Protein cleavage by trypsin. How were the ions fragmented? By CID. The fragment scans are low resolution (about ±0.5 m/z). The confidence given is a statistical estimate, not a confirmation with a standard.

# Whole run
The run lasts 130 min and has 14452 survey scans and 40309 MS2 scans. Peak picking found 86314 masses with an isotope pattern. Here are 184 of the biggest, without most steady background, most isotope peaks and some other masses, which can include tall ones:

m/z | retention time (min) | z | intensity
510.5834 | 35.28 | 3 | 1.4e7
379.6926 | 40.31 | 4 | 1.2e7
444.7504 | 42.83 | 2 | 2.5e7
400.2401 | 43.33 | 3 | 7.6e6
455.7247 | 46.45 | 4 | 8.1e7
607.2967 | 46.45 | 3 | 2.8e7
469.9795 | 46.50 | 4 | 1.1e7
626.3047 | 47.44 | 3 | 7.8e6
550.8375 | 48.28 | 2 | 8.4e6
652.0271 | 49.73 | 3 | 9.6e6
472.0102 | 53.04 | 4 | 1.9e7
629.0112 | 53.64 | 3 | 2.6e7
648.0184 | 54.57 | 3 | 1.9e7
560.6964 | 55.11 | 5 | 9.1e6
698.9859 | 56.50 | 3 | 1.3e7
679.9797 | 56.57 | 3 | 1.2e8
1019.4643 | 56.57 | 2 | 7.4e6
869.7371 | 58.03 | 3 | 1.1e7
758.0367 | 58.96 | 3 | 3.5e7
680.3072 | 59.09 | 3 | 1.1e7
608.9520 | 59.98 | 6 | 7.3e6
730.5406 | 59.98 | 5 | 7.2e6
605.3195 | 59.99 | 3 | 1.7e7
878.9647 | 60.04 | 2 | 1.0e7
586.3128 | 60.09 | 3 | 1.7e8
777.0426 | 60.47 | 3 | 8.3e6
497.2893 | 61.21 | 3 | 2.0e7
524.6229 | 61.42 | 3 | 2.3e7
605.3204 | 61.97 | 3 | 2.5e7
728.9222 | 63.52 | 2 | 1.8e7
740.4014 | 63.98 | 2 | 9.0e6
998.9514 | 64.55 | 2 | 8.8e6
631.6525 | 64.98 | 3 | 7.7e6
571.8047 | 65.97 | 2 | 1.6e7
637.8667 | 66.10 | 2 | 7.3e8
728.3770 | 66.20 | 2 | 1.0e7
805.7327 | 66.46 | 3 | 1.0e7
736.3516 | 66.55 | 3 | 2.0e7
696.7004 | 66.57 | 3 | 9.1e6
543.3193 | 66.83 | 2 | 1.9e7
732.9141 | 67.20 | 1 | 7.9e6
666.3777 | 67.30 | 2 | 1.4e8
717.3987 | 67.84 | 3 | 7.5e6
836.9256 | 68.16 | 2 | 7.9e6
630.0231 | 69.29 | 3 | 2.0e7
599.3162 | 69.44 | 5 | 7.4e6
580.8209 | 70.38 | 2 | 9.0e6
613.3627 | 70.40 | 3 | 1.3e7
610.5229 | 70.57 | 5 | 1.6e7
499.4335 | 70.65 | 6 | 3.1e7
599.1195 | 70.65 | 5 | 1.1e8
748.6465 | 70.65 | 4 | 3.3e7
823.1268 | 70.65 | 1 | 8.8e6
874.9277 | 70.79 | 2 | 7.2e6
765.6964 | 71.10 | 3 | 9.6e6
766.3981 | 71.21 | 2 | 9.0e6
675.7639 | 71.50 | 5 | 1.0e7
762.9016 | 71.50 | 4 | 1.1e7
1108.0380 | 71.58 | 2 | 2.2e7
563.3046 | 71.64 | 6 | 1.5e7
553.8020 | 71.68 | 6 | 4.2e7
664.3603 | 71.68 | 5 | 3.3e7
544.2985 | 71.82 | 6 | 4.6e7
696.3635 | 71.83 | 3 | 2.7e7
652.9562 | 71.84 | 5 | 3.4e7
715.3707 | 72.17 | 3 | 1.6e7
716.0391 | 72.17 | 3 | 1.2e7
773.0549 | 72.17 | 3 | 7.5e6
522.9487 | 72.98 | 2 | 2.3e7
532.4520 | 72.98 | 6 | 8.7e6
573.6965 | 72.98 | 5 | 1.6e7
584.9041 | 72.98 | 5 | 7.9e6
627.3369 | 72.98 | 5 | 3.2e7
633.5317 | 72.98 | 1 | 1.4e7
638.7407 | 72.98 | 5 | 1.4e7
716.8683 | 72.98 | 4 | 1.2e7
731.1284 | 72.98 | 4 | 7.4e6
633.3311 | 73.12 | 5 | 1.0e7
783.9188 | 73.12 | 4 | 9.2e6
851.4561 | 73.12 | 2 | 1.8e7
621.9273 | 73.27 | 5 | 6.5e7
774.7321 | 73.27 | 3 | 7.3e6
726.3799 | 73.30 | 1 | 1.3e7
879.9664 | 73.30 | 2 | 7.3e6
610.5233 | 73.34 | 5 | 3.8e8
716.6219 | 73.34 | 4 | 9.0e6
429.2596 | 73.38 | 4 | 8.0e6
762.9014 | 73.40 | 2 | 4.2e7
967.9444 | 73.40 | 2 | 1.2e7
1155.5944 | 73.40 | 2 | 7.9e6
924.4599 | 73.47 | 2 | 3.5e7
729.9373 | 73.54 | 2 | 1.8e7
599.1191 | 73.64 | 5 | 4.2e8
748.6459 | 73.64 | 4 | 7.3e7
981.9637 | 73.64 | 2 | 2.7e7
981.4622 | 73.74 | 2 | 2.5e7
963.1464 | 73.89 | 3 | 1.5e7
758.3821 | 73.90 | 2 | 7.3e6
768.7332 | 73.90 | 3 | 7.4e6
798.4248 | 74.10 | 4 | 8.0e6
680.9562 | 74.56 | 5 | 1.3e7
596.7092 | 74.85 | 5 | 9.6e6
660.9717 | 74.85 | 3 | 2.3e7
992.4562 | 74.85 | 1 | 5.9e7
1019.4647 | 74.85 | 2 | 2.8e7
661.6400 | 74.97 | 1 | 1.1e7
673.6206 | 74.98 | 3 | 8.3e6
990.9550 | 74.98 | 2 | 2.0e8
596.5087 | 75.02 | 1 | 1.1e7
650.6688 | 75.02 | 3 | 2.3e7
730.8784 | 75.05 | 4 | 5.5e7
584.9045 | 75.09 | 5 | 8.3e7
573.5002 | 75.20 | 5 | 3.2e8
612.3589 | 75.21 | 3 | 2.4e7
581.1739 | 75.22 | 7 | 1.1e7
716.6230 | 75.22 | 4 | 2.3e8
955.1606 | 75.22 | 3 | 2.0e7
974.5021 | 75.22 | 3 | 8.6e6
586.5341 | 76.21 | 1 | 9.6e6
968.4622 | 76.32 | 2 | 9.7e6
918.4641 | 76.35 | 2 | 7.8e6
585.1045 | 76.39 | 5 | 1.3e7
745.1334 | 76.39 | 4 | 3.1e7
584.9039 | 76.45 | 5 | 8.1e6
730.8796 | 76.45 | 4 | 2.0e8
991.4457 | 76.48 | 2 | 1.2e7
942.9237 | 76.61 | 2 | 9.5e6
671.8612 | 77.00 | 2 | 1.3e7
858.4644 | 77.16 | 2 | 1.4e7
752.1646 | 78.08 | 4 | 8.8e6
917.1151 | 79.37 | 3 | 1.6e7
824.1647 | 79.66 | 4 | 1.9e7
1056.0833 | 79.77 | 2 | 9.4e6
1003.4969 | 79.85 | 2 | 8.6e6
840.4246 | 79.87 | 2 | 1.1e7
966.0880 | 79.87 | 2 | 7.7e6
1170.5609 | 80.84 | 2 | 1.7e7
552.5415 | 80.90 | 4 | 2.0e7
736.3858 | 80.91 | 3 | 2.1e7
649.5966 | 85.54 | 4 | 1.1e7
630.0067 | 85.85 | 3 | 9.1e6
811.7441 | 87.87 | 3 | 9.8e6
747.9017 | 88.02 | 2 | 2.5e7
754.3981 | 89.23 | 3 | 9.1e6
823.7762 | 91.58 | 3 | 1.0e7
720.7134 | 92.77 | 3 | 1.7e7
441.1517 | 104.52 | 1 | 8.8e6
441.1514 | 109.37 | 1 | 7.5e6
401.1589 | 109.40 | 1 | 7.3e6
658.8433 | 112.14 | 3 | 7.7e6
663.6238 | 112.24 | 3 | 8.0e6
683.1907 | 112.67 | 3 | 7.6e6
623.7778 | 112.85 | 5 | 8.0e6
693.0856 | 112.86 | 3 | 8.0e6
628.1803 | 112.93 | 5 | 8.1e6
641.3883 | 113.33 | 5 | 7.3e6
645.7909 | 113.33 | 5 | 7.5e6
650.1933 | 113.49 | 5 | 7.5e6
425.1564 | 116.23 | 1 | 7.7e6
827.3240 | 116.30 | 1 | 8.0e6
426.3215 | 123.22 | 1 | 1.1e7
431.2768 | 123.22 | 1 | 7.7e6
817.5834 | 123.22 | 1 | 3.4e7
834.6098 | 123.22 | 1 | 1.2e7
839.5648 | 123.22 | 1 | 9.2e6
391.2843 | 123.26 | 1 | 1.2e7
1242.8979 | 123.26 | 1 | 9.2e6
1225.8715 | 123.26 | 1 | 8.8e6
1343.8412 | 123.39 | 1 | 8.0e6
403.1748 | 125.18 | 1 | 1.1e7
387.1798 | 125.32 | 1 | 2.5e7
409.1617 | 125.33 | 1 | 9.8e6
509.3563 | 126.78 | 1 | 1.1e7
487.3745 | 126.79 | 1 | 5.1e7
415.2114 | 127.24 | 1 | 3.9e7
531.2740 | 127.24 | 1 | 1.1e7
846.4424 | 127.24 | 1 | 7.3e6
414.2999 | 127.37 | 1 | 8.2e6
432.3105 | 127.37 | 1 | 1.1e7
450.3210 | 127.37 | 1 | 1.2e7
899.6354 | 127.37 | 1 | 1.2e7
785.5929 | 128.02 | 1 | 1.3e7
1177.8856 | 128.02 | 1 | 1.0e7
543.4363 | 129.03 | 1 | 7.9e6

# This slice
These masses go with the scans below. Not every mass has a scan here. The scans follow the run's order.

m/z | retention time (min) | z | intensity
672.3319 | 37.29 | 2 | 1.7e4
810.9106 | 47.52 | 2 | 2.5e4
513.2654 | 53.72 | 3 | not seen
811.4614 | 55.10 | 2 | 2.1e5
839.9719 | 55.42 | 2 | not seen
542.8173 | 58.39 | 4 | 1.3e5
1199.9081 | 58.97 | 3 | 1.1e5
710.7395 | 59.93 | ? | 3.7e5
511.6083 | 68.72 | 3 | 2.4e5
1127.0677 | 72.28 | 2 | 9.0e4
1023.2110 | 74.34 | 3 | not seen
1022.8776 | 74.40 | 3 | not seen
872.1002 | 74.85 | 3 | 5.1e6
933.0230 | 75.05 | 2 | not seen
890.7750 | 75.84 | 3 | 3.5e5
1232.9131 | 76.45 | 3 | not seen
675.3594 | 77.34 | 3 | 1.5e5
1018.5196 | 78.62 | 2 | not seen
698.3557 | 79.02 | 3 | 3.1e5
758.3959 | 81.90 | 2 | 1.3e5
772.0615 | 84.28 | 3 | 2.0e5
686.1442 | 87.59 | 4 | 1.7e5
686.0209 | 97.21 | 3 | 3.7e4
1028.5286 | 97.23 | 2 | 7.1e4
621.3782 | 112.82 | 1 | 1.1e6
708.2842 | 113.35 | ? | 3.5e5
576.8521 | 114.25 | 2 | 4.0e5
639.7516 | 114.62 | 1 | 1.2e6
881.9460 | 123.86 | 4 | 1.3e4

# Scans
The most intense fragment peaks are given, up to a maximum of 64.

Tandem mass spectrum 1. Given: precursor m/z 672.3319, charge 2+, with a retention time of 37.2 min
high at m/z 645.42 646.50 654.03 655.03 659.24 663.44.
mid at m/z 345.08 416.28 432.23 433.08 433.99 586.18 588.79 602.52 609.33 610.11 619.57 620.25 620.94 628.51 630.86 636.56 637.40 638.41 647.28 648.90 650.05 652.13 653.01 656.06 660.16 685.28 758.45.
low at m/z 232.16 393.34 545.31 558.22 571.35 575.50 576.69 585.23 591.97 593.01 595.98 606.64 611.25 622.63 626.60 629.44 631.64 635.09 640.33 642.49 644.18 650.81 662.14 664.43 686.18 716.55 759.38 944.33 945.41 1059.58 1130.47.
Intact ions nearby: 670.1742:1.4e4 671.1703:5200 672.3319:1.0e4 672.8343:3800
Fragment annotation: 232.16 y2; 345.08 y3; 416.28 y4; 545.31 y5; 602.52 y6; 659.24 y7; 758.45 y8; 944.33 y9; 1059.58 y10; 1130.47 y11; 586.18 b5; 685.28 b6; 585.23 y6-NH3; 558.22 a5; 663.44 precursor-H2O(2+); 660.16 y7+i; 759.38 y8+i
ID: VNADE[Carbamidomethyl]VGGEALGR (0.80); else VNAD[Carbamidomethyl]EVGGEALGR (0.10)

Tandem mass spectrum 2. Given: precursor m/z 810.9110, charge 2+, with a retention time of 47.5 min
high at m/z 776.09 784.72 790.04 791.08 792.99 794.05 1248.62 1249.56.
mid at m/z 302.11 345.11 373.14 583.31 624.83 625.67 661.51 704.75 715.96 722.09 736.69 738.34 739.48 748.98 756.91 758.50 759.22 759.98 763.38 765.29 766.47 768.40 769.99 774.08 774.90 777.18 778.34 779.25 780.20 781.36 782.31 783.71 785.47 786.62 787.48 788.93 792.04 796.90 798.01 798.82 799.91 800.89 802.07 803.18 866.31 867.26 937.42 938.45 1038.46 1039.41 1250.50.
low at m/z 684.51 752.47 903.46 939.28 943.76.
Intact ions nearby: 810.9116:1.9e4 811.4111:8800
Fragment annotation: 738.34 y6; 866.31 y7; 937.42 y8; 1038.46 y9; 1248.62 y11; 624.83 y11(2+); 302.11 b3; 373.14 b4; 583.31 b6; 345.11 a4; 802.07 precursor-H2O(2+); 867.26 y7+i; 938.45 y8+i; 1039.41 y9+i; 1249.56 y11+i
ID: PGFAPLTAQGSQQYR (0.85); else anything else (0.15)

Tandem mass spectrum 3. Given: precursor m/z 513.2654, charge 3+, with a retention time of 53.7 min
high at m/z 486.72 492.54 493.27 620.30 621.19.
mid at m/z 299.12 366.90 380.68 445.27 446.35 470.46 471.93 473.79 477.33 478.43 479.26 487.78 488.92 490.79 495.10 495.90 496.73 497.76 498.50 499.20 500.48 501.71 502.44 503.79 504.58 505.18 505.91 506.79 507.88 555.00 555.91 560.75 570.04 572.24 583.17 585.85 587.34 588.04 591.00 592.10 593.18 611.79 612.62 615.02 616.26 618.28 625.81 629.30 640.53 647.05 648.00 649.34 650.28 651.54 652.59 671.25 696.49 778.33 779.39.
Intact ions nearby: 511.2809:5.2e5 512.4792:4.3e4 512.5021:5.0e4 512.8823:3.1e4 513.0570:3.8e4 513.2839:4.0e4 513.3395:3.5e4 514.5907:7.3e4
Fragment annotation: -
ID: unassigned

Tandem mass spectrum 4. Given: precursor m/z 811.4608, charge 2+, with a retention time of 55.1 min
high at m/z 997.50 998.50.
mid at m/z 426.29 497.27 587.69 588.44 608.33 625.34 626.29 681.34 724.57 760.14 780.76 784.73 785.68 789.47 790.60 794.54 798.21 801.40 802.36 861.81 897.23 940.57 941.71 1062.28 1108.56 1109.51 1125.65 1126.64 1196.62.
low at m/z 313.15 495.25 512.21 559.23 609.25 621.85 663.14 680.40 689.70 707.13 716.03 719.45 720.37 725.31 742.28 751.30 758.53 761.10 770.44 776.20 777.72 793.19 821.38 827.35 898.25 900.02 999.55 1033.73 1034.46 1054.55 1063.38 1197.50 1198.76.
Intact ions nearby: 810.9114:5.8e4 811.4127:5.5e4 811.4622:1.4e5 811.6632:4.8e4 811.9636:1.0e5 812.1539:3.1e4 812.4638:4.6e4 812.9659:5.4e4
Fragment annotation: 801.40 y7; 997.50 y9; 1125.65 y10; 1196.62 y11; 719.45 y13(2+); 426.29 b4; 497.27 b5; 625.34 b6; 821.38 b8; 1108.56 y10-NH3; 608.33 b6-NH3; 802.36 precursor-H2O(2+); 609.25 b6-NH3+i; 998.50 y9+i; 1109.51 y10-NH3+i; 1197.50 y11+i
ID: LALQAQPVPDELVTK (0.99)

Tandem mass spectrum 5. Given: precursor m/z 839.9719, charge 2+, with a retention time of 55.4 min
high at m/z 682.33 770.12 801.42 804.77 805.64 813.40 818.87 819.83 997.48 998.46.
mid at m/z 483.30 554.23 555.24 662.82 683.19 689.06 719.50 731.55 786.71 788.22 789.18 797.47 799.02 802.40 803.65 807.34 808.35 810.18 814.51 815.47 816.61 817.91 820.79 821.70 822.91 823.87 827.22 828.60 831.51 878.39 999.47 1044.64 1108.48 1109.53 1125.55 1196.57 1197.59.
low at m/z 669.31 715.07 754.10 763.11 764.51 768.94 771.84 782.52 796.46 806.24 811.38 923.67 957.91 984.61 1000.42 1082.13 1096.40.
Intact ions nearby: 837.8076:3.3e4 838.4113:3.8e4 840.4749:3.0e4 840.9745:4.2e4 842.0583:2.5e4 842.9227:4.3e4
Fragment annotation: 801.42 y7; 997.48 y9; 1125.55 y10; 1196.57 y11; 662.82 y12(2+); 719.50 y13(2+); 483.30 b4; 554.23 b5; 682.33 b6; 878.39 b8; 555.24 b5+i; 683.19 b6+i; 802.40 y7+i; 998.46 y9+i
ID: [Carbamidomethyl]-LALQAQPVPDELVTK (0.35); else anything else (0.65)

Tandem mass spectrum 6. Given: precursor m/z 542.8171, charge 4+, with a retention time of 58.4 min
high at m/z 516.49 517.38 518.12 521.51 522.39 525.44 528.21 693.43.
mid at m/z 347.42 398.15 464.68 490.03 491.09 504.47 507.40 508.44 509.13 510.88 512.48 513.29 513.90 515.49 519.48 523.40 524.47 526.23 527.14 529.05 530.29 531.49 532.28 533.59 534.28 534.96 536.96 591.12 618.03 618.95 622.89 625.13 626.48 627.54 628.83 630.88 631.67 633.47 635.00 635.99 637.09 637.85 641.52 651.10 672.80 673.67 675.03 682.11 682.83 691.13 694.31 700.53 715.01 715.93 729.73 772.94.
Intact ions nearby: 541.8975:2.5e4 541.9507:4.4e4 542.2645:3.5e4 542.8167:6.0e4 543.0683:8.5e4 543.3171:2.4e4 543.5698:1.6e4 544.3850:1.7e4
Fragment annotation: 530.29 y4; 693.43 y5; 510.88 y8(2+); 635.99 y10(2+); 398.15 b3; 518.12 b8(2+); 682.11 b11(2+); 694.31 y5+i
ID: RQLLNC[Carbamidomethyl]LHIITLYNRIK (0.98)

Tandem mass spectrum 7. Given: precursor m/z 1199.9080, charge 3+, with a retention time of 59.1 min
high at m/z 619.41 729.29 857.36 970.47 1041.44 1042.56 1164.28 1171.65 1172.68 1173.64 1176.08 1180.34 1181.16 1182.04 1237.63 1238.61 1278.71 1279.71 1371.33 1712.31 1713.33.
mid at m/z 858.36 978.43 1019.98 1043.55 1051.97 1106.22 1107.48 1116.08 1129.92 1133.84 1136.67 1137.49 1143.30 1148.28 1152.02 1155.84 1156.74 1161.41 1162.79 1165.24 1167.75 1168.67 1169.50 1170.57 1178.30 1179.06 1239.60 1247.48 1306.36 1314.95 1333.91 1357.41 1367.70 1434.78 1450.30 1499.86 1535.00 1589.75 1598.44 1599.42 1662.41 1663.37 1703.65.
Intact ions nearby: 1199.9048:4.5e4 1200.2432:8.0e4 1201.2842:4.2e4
Fragment annotation: 729.29 y6; 857.36 y7; 970.47 y8; 1041.44 y9; 1237.63 y11; 619.41 y11(2+); 1535.00 y28(2+); 1143.30 b12; 1357.41 b14; 1051.97 b20(2+); 1116.08 b21(2+); 1180.34 b22(2+); 1278.71 b24(2+); 1434.78 b27(2+); 1598.44 b30(2+); 1662.41 b31(2+); 978.43 b19-NH3(2+) or b19-H2O(2+); 1107.48 b21-NH3(2+) or b21-H2O(2+); 858.36 y7+i; 1042.56 y9+i; 1238.61 y11+i
ID: RGNNSAVGSNADLTIEEDEEEEPVALQQAQQVR isolated at M+1 (0.85); else anything else (0.15)

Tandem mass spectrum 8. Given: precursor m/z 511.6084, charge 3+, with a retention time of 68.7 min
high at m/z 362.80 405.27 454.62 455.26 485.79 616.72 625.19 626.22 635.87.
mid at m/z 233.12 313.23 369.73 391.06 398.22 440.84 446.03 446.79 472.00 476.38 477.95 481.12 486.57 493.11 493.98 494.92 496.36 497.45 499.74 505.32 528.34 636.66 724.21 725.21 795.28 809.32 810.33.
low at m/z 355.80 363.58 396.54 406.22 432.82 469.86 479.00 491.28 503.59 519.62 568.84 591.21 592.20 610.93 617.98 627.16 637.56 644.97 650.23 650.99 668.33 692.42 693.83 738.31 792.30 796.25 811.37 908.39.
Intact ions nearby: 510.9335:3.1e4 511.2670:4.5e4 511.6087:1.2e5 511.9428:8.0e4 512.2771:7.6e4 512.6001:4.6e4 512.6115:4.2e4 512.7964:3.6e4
Fragment annotation: 477.95 y4; 625.19 y5; 313.23 y5(2+); 724.21 y6; 795.28 y7; 398.22 y7(2+); 472.00 y8(2+); 591.21 b5; 738.31 b6; 369.73 b6(2+); 809.32 b7; 405.27 b7(2+); 908.39 b8; 454.62 b8(2+); 650.23 b11(2+); 792.30 b7-NH3; 362.80 y6(2+) or y3; 528.34 y9(2+) or b9(2+); 693.83 b12(2+) or y12-H2O(2+); 479.00 y4+i; 626.22 y5+i; 725.21 y6+i; 796.25 y7+i; 810.33 b7+i
ID: QHVLLFAVFDESK (0.99)

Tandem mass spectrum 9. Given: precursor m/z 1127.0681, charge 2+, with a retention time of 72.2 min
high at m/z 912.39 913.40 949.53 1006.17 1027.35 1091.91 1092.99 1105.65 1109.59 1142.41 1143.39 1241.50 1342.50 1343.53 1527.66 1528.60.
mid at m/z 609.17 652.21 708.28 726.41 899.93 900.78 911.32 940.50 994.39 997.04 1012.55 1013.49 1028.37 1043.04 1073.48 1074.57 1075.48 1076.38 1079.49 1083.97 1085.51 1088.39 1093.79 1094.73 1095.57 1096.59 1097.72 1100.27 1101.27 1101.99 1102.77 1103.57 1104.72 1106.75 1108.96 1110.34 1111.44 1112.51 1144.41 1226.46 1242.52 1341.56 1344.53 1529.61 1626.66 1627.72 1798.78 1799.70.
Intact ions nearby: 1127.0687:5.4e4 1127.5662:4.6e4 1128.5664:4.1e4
Fragment annotation: -
ID: none found

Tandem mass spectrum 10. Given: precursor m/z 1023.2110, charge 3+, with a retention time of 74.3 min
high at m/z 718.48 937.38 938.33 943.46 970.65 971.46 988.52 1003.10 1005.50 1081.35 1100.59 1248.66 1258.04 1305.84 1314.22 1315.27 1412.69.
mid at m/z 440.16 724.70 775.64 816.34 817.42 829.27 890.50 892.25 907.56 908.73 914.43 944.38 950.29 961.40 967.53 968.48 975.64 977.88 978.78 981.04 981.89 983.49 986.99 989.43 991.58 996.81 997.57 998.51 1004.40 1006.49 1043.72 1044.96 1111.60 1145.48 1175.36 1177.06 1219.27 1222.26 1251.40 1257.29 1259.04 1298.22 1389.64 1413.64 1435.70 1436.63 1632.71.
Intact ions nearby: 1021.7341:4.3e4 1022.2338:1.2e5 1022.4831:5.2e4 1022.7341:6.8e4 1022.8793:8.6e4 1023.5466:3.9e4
Fragment annotation: 440.16 y4; 983.49 y9; 1111.60 y10; 1435.70 y13; 718.48 y13(2+); 775.64 y14(2+); 967.53 y18(2+); 1145.48 y21(2+); 1436.63 y27(2+); 907.56 b9; 1389.64 b13; 816.34 b16(2+); 978.78 b19(2+); 1258.04 b24(2+); 1314.22 b25(2+); 1412.69 b27(2+); 890.50 b9-NH3; 1248.66 b24-H2O(2+); 1222.26 b23(2+) or y23-H2O(2+)
ID: HGLANLTAELLQQGANPNLQTEEALPVPK isolated at M+1 (0.65); else HGLAN[Deamidated]LTAELLQQGANPNLQTEEALPVPK (0.10); else HGLANLTAELLQQGAN[Deamidated]PNLQTEEALPVPK (0.05); else anything else (0.20)

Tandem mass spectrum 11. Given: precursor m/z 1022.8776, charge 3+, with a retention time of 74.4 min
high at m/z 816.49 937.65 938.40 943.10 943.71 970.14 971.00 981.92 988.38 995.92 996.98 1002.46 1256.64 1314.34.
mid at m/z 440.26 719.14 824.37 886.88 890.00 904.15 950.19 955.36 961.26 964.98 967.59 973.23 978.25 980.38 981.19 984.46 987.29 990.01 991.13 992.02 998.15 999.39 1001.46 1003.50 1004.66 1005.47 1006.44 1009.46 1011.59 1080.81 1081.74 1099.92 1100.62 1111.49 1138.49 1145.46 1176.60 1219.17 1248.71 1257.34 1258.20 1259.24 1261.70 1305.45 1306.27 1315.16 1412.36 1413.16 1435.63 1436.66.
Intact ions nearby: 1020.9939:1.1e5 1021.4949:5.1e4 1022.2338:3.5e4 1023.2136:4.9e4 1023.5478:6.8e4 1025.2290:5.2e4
Fragment annotation: 440.26 y4; 1111.49 y10; 1435.63 y13; 967.59 y18(2+); 1080.81 y20(2+); 1145.46 y21(2+); 1261.70 b12; 816.49 b16(2+); 1314.34 b25(2+); 1412.36 b27(2+); 1248.71 b24-H2O(2+); 1305.45 b25-H2O(2+); 1436.66 y13+i
ID: HGLANLTAELLQQGANPNLQTEEALPVPK (0.90)

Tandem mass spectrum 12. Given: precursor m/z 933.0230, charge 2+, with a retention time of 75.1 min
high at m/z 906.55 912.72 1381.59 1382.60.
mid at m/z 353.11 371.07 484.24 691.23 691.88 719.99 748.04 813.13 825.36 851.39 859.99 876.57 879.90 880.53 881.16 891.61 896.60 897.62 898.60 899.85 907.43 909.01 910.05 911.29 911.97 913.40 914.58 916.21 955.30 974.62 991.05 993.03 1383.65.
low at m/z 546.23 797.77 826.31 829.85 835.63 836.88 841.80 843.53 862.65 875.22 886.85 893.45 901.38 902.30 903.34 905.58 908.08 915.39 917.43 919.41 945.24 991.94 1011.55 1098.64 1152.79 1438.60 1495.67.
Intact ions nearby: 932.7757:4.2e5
Fragment annotation: 546.23 y5; 945.24 y9; 1381.59 y13; 691.23 y13(2+); 748.04 y14(2+); 371.07 b3; 484.24 b4; 353.11 b3-H2O; 1382.60 y13+i
ID: [Carbamidomethyl]-LTVLPPELGNLDLTGQK (0.25); else anything else (0.75)

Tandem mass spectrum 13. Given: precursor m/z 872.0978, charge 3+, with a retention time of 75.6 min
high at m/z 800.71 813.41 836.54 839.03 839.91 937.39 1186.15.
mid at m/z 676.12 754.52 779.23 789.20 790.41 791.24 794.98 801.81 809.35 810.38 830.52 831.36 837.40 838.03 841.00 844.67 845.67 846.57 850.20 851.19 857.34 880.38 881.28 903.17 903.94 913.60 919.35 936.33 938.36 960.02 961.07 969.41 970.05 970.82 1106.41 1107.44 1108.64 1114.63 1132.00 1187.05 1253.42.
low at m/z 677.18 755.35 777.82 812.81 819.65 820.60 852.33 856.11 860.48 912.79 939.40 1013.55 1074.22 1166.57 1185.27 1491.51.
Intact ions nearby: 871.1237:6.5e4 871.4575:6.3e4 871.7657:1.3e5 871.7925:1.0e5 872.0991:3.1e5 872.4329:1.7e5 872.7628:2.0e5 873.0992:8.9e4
Fragment annotation: 676.12 y6; 789.20 y7; 936.33 y8; 1106.41 y10; 1253.42 y11; 960.02 y18(2+); 809.35 b7; 880.38 b8; 937.39 b9; 839.91 b16(2+); 913.60 b17(2+); 970.05 b18(2+); 1013.55 b19(2+); 1186.15 b22(2+); 919.35 y8-NH3 or b9-H2O; 677.18 y6+i; 810.38 b7+i; 881.28 b8+i; 938.36 b9+i
ID: ERIPEALAGPPN[Deamidated]DFGLFLSDDDPK (0.65); else anything else (0.35)

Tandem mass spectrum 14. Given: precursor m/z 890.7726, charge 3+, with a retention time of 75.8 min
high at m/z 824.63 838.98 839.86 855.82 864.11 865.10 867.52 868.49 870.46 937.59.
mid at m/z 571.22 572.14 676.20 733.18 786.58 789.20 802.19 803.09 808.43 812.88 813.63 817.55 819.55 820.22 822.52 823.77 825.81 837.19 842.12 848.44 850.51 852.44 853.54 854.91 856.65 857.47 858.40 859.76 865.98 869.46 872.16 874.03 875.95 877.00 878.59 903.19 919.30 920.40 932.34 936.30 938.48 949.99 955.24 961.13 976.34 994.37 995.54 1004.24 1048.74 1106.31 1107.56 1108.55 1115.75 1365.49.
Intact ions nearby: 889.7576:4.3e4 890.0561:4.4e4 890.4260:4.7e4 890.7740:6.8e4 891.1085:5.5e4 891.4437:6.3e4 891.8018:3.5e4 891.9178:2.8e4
Fragment annotation: 676.20 y6; 789.20 y7; 936.30 y8; 1106.31 y10; 838.98 y15(2+); 867.52 y16(2+); 903.19 y17(2+); 937.59 b8; 994.37 b9; 571.22 y5-H2O; 848.44 b7-H2O; 572.14 y5-H2O+i; 938.48 b8+i
ID: [Carbamidomethyl]-ERIPEALAGPPNDFGLFLSDDDPK (0.25); else anything else (0.75)

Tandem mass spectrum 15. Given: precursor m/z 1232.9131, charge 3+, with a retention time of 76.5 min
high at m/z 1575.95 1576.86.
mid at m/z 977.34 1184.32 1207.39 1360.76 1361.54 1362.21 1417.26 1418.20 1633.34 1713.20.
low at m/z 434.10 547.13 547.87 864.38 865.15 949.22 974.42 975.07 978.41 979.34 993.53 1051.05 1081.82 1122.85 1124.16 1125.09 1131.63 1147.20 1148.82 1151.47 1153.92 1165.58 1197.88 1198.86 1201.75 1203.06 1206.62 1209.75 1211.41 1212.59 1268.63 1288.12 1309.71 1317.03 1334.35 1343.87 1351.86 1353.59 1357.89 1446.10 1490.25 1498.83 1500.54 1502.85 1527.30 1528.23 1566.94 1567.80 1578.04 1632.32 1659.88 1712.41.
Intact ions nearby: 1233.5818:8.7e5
Fragment annotation: 1147.20 y20(2+); 1268.63 y22(2+); 1360.76 y24(2+); 1417.26 y25(2+); 1498.83 y26(2+); 1527.30 y27(2+); 1575.95 y28(2+); 1632.32 y29(2+); 1712.41 y30(2+); 434.10 b3; 547.13 b4; 864.38 b7; 977.34 b8; 1184.32 b31(3+); 978.41 b8+i
ID: C[Carbamidomethyl]LC[Carbamidomethyl]LPGYIPSDKPNYC[Carbamidomethyl]TPLNSALNLDKESDLE (0.90)

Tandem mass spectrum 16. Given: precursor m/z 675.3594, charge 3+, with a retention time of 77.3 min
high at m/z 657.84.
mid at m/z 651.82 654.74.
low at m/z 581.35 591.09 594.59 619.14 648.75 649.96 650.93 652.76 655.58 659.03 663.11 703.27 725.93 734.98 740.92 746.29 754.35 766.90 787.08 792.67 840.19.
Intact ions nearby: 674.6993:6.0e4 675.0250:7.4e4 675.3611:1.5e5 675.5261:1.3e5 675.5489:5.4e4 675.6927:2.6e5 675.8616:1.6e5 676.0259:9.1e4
Fragment annotation: -
ID: [Carbamidomethyl]-C[Carbamidomethyl]QFTLKPISDSVGVFLR (0.30); else anything else (0.70)

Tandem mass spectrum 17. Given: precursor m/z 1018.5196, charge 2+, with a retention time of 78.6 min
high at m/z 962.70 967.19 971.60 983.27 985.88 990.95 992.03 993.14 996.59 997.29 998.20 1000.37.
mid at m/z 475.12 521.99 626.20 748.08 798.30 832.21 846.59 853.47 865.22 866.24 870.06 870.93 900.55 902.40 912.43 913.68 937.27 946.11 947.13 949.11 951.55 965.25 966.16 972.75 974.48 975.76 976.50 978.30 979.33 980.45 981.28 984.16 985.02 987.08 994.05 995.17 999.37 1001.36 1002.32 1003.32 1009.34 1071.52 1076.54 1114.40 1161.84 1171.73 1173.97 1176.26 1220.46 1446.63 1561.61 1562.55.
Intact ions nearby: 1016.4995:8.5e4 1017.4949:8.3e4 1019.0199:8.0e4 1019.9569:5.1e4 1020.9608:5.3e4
Fragment annotation: 475.12 y4; 1171.73 y10; 521.99 b4; 865.22 b7; 978.30 b8; 1220.46 b10; 1446.63 b12; 1561.61 b13; 912.43 y8-H2O; 1009.34 precursor-H2O(2+); 866.24 b7+i
ID: SYRDDIDLQNLIDSLQK (0.90)

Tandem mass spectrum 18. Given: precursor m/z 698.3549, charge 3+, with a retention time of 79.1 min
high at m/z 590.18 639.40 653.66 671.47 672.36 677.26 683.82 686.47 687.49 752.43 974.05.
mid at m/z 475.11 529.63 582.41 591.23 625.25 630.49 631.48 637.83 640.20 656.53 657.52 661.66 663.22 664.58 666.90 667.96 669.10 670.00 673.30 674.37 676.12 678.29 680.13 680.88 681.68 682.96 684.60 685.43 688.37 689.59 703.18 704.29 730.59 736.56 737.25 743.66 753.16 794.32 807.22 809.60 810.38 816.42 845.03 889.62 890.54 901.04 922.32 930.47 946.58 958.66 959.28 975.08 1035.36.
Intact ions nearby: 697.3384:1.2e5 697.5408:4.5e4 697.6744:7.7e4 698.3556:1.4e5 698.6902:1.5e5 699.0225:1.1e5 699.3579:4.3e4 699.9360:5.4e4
Against scan 17, this peptide measures about 57.02 Da heavier. Recurring here: scan 17's y4. Shifted by that mass: scan 17's b7 to 922.32, b8 to 1035.36.
Fragment annotation: 475.11 y4; 590.18 y5; 703.18 y6; 816.42 y7; 930.47 y8; 529.63 y9(2+); 807.22 b6; 922.32 b7; 1035.36 b8; 582.41 b9(2+); 639.40 b10(2+); 752.43 b12(2+); 810.38 b13(2+); 974.05 b16(2+); 676.12 b5-H2O; 591.23 y5+i
ID: [Carbamidomethyl]-SYRDDIDLQNLIDSLQK (0.80); else anything else (0.20)

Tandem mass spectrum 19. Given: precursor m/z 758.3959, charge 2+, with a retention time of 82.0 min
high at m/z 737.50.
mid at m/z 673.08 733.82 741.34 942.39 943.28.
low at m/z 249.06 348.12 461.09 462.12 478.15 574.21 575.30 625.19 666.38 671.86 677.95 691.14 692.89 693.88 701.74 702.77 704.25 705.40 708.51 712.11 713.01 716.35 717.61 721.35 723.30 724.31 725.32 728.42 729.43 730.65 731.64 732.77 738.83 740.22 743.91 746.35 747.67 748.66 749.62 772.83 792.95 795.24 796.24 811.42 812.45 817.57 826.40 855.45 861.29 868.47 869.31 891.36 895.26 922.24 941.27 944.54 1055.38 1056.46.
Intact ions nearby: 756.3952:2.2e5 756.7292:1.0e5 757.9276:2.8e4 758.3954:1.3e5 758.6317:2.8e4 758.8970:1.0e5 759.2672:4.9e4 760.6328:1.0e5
Relative to scan 8, the neutral mass is about 17.03 Da lighter. The peaks in common include that scan's y4, y5 and y7. Shifted by that mass: scan 8's b5 to 574.21, b6 to 721.35, b8 to 891.36.
Fragment annotation: 478.15 y4; 625.19 y5; 795.24 y7; 942.39 y8; 1055.38 y9; 249.06 b2; 348.12 b3; 574.21 b5; 721.35 b6; 891.36 b8; 704.25 b6-NH3; 575.30 b5+i; 796.24 y7+i; 1056.46 y9+i
ID: [Gln->pyro-Glu]-QHVLLFAVFDESK (0.99)

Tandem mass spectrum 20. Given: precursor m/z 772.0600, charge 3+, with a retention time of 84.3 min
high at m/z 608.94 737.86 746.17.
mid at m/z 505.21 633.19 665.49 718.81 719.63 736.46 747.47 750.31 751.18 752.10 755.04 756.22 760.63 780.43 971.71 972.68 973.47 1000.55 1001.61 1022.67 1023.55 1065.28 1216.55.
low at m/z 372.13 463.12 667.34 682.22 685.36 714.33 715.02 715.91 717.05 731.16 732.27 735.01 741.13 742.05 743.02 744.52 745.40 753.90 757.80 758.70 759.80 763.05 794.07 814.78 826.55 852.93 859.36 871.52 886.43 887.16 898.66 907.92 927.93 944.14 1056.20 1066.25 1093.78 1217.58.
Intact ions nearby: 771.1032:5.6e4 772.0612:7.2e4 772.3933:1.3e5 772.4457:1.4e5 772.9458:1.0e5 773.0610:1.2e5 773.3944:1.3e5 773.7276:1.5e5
Fragment annotation: 372.13 y3; 715.91 y12(2+); 886.43 y15(2+); 944.14 y16(2+); 1000.55 y17(2+); 1065.28 y18(2+); 907.92 b15(2+); 1056.20 y18-H2O(2+)
ID: [Carbamidomethyl]-KELDELVGAIEEHFFQPQK (0.10); else K[Carbamidomethyl]ELDELVGAIEEHFFQPQK (0.10); else KE[Carbamidomethyl]LDELVGAIEEHFFQPQK (0.05); else anything else (0.75)

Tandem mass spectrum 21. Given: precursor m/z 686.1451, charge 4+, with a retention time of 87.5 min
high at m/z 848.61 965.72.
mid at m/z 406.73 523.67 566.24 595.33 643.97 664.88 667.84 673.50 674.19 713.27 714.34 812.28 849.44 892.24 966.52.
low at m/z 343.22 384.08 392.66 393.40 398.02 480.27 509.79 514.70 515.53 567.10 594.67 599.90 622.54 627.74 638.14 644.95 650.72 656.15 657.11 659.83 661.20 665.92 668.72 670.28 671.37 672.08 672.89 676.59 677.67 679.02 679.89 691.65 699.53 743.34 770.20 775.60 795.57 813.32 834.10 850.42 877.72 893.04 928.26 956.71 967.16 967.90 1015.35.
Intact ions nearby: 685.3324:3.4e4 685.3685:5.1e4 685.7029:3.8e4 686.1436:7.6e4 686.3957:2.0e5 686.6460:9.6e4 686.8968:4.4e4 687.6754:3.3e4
Fragment annotation: 599.90 y13(2+); 848.61 y18(2+); 566.24 y18(3+); 892.24 y19(2+); 595.33 y19(3+); 965.72 y20(2+); 1015.35 y21(2+); 834.10 y25(3+); 713.27 b6; 812.28 b7; 406.73 b7(2+); 523.67 b9(2+); 813.32 b7+i
ID: NQDKNIVFSPLSISAALALVSLGAKGK (0.90)

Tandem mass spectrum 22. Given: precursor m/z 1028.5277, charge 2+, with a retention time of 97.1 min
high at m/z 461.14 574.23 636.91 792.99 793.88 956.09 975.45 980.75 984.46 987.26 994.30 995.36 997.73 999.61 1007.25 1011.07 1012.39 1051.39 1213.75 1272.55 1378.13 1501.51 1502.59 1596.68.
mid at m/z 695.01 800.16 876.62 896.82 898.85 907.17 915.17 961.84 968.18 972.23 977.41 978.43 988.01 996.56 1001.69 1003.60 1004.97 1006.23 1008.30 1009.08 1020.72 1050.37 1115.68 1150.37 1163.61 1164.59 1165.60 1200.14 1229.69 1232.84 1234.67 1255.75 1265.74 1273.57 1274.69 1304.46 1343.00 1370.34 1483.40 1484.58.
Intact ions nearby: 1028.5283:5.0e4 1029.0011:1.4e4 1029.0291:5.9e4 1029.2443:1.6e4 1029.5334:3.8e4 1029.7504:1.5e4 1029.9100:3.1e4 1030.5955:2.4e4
Fragment annotation: 461.14 y4; 574.23 y5; 1050.37 y9; 1163.61 y10; 1006.23 b9
ID: EDFLSSDVLDTFILSVQK (0.90)

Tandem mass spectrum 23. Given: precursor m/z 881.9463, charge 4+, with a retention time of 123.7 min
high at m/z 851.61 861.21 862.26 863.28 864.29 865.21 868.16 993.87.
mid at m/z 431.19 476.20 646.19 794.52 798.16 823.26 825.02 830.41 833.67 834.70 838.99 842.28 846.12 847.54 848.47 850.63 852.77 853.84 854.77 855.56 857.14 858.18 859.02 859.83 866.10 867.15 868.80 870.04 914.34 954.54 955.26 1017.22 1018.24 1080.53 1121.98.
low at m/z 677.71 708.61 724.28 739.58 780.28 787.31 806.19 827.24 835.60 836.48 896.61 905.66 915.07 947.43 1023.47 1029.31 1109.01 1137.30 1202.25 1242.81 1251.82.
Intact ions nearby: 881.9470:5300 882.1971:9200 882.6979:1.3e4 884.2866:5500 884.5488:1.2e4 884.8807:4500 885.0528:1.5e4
Fragment annotation: -
ID: unknown

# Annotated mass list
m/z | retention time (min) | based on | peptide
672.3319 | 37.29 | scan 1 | VNADE[Carbamidomethyl]VGGEALGR (site uncertain)
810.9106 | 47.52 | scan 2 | PGFAPLTAQGSQQYR
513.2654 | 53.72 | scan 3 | unknown
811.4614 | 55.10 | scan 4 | LALQAQPVPDELVTK
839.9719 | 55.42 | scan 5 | [Carbamidomethyl]-LALQAQPVPDELVTK (only a guess)
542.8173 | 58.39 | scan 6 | RQLLNC[Carbamidomethyl]LHIITLYNRIK
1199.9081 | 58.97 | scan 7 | RGNNSAVGSNADLTIEEDEEEEPVALQQAQQVR isolated at M+1
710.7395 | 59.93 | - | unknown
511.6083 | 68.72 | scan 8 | QHVLLFAVFDESK
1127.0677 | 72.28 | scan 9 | unknown
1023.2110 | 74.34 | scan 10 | HGLANLTAELLQQGANPNLQTEEALPVPK isolated at M+1 (uncertain)
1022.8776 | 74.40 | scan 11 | HGLANLTAELLQQGANPNLQTEEALPVPK
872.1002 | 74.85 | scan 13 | ERIPEALAGPPN[Deamidated]DFGLFLSDDDPK (uncertain)
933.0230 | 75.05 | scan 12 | [Carbamidomethyl]-LTVLPPELGNLDLTGQK (only a guess)
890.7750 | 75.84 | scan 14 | [Carbamidomethyl]-ERIPEALAGPPNDFGLFLSDDDPK (only a guess)
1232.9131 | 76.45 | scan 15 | C[Carbamidomethyl]LC[Carbamidomethyl]LPGYIPSDKPNYC[Carbamidomethyl]TPLNSALNLDKESDLE
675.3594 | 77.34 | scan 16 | [Carbamidomethyl]-C[Carbamidomethyl]QFTLKPISDSVGVFLR (only a guess)
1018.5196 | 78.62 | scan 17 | SYRDDIDLQNLIDSLQK
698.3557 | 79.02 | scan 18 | [Carbamidomethyl]-SYRDDIDLQNLIDSLQK (uncertain)
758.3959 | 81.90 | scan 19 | [Gln->pyro-Glu]-QHVLLFAVFDESK
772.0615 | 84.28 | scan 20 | [Carbamidomethyl]-KELDELVGAIEEHFFQPQK (only a guess)
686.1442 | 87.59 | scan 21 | NQDKNIVFSPLSISAALALVSLGAKGK
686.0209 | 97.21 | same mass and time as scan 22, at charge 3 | EDFLSSDVLDTFILSVQK
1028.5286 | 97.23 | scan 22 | EDFLSSDVLDTFILSVQK
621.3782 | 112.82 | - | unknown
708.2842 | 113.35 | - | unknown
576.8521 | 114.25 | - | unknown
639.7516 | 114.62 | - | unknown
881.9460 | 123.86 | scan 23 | unknown